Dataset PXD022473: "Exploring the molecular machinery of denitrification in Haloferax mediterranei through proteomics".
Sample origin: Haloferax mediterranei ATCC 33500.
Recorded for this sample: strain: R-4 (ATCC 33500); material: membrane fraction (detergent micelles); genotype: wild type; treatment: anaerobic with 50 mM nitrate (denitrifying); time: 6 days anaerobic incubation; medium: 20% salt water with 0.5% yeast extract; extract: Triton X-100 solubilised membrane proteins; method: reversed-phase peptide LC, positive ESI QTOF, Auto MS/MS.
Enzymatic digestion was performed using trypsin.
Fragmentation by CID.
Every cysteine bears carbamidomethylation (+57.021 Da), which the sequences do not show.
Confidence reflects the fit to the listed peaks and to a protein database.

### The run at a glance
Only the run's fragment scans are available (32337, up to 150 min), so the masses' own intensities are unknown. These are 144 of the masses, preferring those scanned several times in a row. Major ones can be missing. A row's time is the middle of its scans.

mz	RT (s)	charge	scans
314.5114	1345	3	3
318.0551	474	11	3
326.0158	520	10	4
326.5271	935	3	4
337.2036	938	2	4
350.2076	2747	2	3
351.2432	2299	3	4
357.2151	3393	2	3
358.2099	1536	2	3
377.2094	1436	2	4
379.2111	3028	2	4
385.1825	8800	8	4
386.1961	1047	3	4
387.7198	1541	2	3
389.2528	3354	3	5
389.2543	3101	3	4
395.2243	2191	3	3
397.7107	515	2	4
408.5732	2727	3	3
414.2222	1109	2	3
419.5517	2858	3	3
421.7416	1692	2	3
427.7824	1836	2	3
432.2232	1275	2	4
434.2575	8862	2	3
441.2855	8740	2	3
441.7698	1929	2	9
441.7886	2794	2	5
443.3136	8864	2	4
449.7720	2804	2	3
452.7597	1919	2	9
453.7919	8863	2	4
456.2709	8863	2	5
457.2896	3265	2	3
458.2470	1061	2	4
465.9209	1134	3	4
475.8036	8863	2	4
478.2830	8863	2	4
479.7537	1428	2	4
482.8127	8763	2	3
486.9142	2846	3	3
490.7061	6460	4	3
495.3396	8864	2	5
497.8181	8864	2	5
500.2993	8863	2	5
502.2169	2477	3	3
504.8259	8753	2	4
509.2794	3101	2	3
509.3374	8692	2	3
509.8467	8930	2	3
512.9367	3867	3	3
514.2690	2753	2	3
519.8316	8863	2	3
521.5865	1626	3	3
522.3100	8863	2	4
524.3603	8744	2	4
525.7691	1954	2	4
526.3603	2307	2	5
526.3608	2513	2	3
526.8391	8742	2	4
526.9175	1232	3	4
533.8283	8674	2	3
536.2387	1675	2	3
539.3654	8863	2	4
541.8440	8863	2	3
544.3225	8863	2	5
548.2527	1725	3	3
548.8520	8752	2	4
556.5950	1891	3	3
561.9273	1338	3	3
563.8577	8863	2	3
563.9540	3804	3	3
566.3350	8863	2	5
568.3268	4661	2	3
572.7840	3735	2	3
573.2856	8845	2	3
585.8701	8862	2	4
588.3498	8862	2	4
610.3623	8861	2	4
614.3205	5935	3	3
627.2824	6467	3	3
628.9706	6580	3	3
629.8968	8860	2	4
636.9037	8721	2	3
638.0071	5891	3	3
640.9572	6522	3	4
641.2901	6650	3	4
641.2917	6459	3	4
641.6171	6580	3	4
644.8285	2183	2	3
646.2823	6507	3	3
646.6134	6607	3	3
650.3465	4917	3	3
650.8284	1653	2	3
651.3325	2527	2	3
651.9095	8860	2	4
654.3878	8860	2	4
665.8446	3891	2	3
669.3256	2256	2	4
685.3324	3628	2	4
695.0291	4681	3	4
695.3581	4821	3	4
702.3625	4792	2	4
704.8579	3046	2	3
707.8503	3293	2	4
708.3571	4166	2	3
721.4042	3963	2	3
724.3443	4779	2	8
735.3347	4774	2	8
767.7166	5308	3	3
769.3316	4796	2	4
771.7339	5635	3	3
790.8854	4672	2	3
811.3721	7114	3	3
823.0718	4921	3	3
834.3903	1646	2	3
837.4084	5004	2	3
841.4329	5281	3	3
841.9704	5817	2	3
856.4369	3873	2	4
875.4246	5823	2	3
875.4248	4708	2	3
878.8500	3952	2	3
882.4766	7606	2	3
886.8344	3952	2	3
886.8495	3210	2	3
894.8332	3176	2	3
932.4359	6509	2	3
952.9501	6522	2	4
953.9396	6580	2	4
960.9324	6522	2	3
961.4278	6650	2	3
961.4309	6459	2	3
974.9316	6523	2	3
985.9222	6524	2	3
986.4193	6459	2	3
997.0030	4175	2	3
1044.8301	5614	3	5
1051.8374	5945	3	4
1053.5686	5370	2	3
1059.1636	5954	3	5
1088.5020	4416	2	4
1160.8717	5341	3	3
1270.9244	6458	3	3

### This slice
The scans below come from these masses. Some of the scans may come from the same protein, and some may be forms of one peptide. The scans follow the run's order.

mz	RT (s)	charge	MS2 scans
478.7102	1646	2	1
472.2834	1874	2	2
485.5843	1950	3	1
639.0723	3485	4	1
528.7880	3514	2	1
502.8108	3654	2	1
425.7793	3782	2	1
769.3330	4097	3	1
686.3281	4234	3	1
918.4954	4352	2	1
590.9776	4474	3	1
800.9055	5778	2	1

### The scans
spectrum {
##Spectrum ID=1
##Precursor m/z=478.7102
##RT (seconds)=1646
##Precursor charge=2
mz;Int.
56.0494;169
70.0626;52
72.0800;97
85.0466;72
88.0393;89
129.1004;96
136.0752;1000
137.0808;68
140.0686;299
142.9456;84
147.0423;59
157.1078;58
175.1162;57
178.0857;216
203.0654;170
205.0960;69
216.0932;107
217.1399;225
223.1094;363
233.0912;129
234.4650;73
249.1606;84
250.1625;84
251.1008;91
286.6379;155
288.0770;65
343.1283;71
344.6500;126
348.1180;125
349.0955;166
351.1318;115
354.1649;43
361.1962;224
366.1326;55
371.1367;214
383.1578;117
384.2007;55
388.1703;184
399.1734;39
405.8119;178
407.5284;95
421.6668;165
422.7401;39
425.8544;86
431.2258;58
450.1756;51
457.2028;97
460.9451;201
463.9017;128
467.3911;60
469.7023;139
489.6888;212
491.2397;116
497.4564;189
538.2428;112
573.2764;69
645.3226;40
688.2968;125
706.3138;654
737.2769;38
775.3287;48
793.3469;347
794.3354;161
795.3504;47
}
Candidate: YSDTEWR, probability 98%
Peak annotations: 88.0393 imm D, 136.0752 imm Y, 157.1078 y1-H2O+, 175.1162 y1+, 203.0654 internal SD, 223.1094 a2+, 233.0912 b2-H2O+, 251.1008 b2+, 344.6500 y5-H2O++, 348.1180 b3-H2O+, 361.1962 y2+, 366.1326 b3+, 388.1703 y6-H2O++, 469.7023 precursor-H2O++, 573.2764 y4-H2O+, 688.2968 y5-H2O+, 706.3138 y5+, 775.3287 y6-H2O+, 793.3469 y6+

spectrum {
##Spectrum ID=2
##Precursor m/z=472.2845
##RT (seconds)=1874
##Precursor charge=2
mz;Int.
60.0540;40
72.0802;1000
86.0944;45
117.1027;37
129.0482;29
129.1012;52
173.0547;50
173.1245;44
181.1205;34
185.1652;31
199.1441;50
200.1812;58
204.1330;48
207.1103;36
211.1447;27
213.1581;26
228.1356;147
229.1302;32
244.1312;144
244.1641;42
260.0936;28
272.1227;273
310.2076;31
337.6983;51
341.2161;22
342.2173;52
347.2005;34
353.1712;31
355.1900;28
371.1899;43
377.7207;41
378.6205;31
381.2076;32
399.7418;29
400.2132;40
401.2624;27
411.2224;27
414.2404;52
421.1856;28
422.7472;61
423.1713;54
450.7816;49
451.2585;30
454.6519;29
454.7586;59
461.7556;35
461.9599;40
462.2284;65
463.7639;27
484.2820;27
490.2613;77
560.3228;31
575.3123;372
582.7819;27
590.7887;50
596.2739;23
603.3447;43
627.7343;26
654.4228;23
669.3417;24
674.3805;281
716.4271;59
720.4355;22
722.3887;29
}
Candidate: no confident match

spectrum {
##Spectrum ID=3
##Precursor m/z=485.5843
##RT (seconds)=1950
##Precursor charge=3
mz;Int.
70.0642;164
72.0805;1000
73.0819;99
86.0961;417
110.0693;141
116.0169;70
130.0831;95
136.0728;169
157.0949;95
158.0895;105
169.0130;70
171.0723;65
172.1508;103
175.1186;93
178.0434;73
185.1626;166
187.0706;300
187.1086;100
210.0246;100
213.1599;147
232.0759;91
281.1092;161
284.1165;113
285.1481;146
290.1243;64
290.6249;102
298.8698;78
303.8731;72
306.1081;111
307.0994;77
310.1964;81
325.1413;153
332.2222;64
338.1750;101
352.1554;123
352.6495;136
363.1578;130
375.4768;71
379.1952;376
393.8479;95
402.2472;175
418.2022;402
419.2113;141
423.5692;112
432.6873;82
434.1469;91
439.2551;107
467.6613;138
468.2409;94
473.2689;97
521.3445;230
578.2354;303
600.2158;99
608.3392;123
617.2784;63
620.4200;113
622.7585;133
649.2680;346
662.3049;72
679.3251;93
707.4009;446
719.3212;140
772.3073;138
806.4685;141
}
Candidate: DAPKPVVVACGEGR, probability 99%
Peak annotations: 70.0642 imm P, 72.0805 imm V, 158.0895 y1-NH3+, 175.1186 y1+, 187.0706 b2+, 281.1092 y5-NH3++, 325.1413 y6++, 418.2022 y4+, 439.2551 b9++, 521.3445 internal PKPVV, 578.2354 y5+, 608.3392 b6+, 649.2680 y6+, 707.4009 b7+, 806.4685 b8+

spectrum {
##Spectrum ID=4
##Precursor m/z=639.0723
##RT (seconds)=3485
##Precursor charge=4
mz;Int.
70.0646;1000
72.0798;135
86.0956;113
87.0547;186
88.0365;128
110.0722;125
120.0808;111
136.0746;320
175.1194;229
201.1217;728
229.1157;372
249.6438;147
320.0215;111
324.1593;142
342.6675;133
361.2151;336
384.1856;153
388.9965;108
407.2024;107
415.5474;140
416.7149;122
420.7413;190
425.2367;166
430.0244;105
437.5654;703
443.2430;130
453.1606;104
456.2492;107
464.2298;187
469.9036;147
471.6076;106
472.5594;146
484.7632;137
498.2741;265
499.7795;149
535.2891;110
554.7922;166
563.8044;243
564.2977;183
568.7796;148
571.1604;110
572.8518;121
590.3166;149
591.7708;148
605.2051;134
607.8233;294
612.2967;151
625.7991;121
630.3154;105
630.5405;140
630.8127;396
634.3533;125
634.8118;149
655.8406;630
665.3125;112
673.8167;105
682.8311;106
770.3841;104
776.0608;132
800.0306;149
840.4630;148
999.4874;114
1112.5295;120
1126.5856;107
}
Candidate: EVTLVHSFTDNPSGASATQIHSVR, probability 99%
Peak annotations: 70.0646 imm P, 72.0798 imm V, 86.0956 imm L/I, 87.0547 imm N, 110.0722 imm H, 120.0808 imm F, 175.1194 y1+, 201.1217 a2+, 229.1157 b2+, 249.6438 y4++, 361.2151 y3+, 420.7413 y7++, 425.2367 b4-H2O+, 437.5654 y13+++, 443.2430 b4+, 456.2492 y8++, 498.2741 y4+, 499.7795 y9++, 535.2891 y10++, 554.7922 y11-H2O++, 563.8044 y11++, 634.8118 precursor-NH3++++, 655.8406 y13++, 770.3841 y15++, 840.4630 y7+, 1126.5856 y11+

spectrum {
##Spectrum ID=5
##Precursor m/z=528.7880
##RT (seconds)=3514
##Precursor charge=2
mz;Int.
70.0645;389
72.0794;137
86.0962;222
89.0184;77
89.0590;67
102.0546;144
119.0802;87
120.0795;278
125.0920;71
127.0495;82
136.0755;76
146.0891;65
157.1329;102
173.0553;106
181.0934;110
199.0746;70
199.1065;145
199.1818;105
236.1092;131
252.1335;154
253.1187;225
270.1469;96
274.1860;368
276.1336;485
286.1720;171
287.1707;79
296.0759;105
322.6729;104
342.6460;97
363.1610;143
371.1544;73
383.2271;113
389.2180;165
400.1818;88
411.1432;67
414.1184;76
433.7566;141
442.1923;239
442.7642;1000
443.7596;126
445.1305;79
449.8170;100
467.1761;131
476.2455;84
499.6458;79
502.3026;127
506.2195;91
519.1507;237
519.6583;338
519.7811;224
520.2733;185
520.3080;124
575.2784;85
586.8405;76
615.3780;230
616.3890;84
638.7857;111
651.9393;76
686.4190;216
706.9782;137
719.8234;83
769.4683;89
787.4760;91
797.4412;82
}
Candidate: GDPTAILDVR, probability 99%
Peak annotations: 70.0645 imm P, 72.0794 imm V, 86.0962 imm L/I, 173.0553 b2+, 199.1065 internal PT, 252.1335 internal PTA-H2O, 270.1469 internal PTA, 274.1860 y2+, 371.1544 b4+, 383.2271 internal PTAI, 389.2180 y3+, 433.7566 y8-H2O++, 442.1923 b5+, 442.7642 y8++, 502.3026 y4+, 519.7811 precursor-H2O++, 520.2733 precursor-NH3++, 615.3780 y5+, 686.4190 y6+, 769.4683 y7-H2O+, 787.4760 y7+

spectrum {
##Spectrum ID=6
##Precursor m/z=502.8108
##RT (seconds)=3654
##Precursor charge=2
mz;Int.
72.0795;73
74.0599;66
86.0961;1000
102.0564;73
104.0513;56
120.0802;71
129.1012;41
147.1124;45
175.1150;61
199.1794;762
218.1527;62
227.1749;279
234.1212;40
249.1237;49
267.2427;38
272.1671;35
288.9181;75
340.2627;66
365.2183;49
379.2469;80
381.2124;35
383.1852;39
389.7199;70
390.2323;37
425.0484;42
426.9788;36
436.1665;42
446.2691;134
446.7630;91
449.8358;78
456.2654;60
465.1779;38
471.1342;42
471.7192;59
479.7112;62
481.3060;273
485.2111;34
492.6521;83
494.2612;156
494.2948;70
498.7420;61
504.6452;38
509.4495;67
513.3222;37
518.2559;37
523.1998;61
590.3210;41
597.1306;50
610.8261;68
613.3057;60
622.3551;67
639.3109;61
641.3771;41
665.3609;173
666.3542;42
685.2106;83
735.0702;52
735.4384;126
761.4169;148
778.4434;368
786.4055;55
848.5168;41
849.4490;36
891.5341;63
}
Candidate: ILIK(carb)EFAK, probability 90%
Peak annotations: 86.0961 imm L/I, 102.0564 imm E, 120.0802 imm F, 129.1012 y1-H2O+, 147.1124 y1+, 199.1794 a2+, 218.1527 y2+, 227.1749 b2+, 340.2627 b3+, 365.2183 y3+, 381.2124 y6-NH3++, 389.7199 y6++, 446.2691 y7++, 494.2612 y4+, 494.2948 precursor-NH3++, 665.3609 y5+, 761.4169 y6-NH3+, 778.4434 y6+, 891.5341 y7+

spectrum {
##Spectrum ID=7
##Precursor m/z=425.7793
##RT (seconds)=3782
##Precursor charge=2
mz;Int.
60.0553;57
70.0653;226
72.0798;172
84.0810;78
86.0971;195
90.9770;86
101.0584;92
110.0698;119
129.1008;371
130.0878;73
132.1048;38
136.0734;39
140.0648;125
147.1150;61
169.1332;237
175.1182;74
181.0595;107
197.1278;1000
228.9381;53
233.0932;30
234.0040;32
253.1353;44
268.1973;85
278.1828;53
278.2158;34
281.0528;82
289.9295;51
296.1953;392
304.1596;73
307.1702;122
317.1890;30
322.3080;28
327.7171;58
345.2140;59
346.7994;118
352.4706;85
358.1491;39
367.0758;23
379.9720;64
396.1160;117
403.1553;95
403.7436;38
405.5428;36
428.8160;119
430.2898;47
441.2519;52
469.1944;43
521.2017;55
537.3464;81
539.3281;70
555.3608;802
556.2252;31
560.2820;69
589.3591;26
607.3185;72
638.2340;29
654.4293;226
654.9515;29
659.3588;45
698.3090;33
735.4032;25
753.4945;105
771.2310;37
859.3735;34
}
Candidate: PVVPLLGR, probability 85%
Peak annotations: 70.0653 imm P, 72.0798 imm V, 86.0971 imm L/I, 169.1332 a2+, 175.1182 y1+, 197.1278 b2+, 268.1973 a3+, 278.1828 y5++, 296.1953 b3+, 327.7171 y6++, 555.3608 y5+, 654.4293 y6+, 753.4945 y7+

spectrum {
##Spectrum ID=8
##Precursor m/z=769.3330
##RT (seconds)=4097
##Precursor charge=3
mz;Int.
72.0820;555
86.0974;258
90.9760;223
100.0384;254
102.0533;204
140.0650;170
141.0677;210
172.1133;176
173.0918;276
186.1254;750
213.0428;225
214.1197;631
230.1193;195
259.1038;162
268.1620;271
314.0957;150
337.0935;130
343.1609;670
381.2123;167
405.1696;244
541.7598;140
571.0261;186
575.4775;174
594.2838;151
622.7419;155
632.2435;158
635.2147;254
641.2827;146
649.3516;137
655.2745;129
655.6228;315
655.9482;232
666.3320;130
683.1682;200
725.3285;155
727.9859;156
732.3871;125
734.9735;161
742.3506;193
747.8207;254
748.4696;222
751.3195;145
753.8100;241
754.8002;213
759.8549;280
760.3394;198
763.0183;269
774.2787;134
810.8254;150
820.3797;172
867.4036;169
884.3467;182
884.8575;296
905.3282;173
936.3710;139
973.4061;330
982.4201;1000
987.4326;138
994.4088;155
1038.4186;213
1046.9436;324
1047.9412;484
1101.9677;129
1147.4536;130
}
Candidate: NVEPVFDSGVDHFEVDDDDR, probability 90%
Peak annotations: 72.0820 imm V, 102.0533 imm E, 186.1254 a2+, 214.1197 b2+, 343.1609 b3+, 405.1696 y3+, 622.7419 y10-H2O++, 635.2147 y5+, 810.8254 y14++, 884.3467 y15++, 973.4061 y17-H2O++, 982.4201 y17++, 1038.4186 y18-NH3++, 1046.9436 y18++, 1147.4536 y9+

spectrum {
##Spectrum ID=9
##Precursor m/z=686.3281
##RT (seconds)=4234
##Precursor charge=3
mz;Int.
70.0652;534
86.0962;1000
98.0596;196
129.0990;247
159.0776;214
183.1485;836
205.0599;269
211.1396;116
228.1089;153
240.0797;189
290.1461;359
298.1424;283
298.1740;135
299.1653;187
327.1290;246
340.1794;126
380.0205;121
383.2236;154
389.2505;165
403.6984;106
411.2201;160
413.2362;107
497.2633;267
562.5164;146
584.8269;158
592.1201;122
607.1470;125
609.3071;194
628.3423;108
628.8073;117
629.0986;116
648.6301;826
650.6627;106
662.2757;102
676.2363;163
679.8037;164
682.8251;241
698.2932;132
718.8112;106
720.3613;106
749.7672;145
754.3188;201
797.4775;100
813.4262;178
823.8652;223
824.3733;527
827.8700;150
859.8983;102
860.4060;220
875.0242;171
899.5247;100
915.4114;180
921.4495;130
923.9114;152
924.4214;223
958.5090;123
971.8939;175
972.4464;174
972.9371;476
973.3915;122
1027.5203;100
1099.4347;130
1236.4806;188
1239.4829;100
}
Candidate: LPEAPISIHEESWYDDR, probability 99%
Peak annotations: 70.0652 imm P, 86.0962 imm L/I, 183.1485 a2+, 290.1461 y2+, 298.1424 internal PEA, 298.1740 internal PIS, 411.2201 b4+, 648.6301 y16+++, 718.8112 y11++, 754.3188 y5+, 823.8652 y13++, 915.4114 y15-NH3++, 923.9114 y15++, 924.4214 y15++ M+1, 972.4464 y16++, 1099.4347 y8+, 1236.4806 y9+

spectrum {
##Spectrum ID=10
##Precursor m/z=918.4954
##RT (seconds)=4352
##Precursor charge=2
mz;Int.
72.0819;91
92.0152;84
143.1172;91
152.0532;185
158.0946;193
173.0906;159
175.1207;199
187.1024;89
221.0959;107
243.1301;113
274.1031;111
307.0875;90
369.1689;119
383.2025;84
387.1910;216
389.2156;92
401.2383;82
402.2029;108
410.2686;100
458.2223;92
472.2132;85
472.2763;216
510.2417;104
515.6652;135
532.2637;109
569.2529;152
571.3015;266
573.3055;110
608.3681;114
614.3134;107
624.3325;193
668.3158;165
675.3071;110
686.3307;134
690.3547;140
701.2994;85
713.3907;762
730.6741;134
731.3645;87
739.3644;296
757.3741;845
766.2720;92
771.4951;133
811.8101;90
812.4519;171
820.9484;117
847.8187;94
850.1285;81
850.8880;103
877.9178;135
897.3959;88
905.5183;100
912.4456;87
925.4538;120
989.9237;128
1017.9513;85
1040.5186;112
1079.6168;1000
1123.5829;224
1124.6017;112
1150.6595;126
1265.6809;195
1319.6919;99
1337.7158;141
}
Candidate: AVSELADAPAVVPVGAVDR, probability 99%
Peak annotations: 72.0819 imm V, 143.1172 a2+, 158.0946 y1-NH3+, 175.1207 y1+, 387.1910 b4+, 389.2156 y3+, 571.3015 b6+, 624.3325 y13-H2O++, 668.3158 b7-H2O+, 686.3307 b7+, 713.3907 y7+, 739.3644 b8-H2O+, 757.3741 b8+, 812.4519 y8+, 925.4538 b10+, 1079.6168 y11+, 1123.5829 b12+, 1150.6595 y12+, 1265.6809 y13+, 1319.6919 y14-NH3+

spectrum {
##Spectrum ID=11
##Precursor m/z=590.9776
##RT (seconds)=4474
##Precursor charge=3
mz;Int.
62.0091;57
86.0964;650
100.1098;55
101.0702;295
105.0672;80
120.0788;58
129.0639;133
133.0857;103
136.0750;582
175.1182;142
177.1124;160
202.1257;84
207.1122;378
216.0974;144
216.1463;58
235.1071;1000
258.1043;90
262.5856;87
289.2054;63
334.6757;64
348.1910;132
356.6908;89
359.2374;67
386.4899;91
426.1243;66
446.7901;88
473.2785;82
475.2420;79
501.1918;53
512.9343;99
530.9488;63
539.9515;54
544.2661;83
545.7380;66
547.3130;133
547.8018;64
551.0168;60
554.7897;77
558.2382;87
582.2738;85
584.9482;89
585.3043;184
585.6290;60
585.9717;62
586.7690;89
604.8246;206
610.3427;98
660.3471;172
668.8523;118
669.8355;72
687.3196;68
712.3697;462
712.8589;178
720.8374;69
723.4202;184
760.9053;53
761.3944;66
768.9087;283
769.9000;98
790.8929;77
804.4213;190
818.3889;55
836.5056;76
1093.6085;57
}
Candidate: YALSQDGAEIIHNALR, probability 99%
Peak annotations: 86.0964 imm L/I, 101.0702 imm Q, 129.0639 internal GA, 136.0750 imm Y, 175.1182 y1+, 207.1122 a2+, 216.0974 internal SQ, 235.1071 b2+, 348.1910 b3+, 359.2374 y3+, 473.2785 y4+, 547.3130 y10++, 585.3043 precursor-NH3+++, 604.8246 y11++, 610.3427 y5+, 660.3471 y12-NH3++, 668.8523 y12++, 712.3697 y13++, 723.4202 y6+, 768.9087 y14++, 804.4213 y15++, 836.5056 y7+, 1093.6085 y10+

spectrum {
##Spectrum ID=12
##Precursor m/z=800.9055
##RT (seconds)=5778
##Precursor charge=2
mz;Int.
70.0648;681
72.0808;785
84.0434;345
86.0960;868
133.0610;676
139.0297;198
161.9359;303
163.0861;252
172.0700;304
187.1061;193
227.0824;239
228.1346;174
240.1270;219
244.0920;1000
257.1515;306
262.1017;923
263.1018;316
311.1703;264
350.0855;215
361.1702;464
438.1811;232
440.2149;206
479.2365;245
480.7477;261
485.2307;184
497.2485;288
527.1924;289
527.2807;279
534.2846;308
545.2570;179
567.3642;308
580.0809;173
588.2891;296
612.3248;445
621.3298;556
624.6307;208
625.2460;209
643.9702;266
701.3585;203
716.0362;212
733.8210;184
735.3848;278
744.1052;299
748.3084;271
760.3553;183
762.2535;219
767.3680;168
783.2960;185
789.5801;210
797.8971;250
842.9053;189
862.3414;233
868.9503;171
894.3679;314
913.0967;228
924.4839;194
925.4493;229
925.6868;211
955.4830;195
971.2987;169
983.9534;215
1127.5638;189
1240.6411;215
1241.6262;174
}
Candidate: AGLTDSLGNLANLVEN, probability 90%
Peak annotations: 72.0808 imm V, 84.0434 imm E-H2O, 86.0960 imm L/I, 133.0610 y1+, 244.0920 y2-H2O+, 262.1017 y2+, 361.1702 y3+, 440.2149 b5-H2O+, 545.2570 b6+, 588.2891 y5+, 924.4839 b10-H2O+, 925.4493 b10-NH3+, 1127.5638 b12+, 1240.6411 b13+

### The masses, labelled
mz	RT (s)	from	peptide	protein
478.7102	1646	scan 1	YSDTEWR	hcaD
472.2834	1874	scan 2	unlabelled	-
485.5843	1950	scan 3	DAPKPVVVACGEGR	gloB
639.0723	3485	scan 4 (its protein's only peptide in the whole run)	EVTLVHSFTDNPSGASATQIHSVR	usp (rests on one peptide)
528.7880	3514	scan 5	GDPTAILDVR	gloB
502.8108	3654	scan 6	ILIK(carb)EFAK	hcaD
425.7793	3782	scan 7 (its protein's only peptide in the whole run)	PVVPLLGR	DUF2064 domain-containing protein (I3R8B9) (rests on one peptide)
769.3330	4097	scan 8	NVEPVFDSGVDHFEVDDDDR	hcaD
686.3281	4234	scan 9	LPEAPISIHEESWYDDR	hcaD
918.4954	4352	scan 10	AVSELADAPAVVPVGAVDR	gloB
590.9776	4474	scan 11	YALSQDGAEIIHNALR	hcaD
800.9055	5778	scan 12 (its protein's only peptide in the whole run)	AGLTDSLGNLANLVEN	Activator of Hsp90 ATPase homologue 1/2-like C-terminal domain-containing protein (I3R9X6) (rests on one peptide)

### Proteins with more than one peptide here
- Scans 1, 6, 8, 9 and 11: 5 peptides of Ferredoxin:NAD+ oxidoreductase (hcaD, I3R731). These scans cover residues 44-51, 54-70, 181-196, 199-218 and 349-355 of its 413 residues.
- Scans 3, 5 and 10: 3 peptides of Beta-lactamase (gloB, I3R4U4). These scans cover residues 13-22, 65-78 and 183-201 of its 378 residues.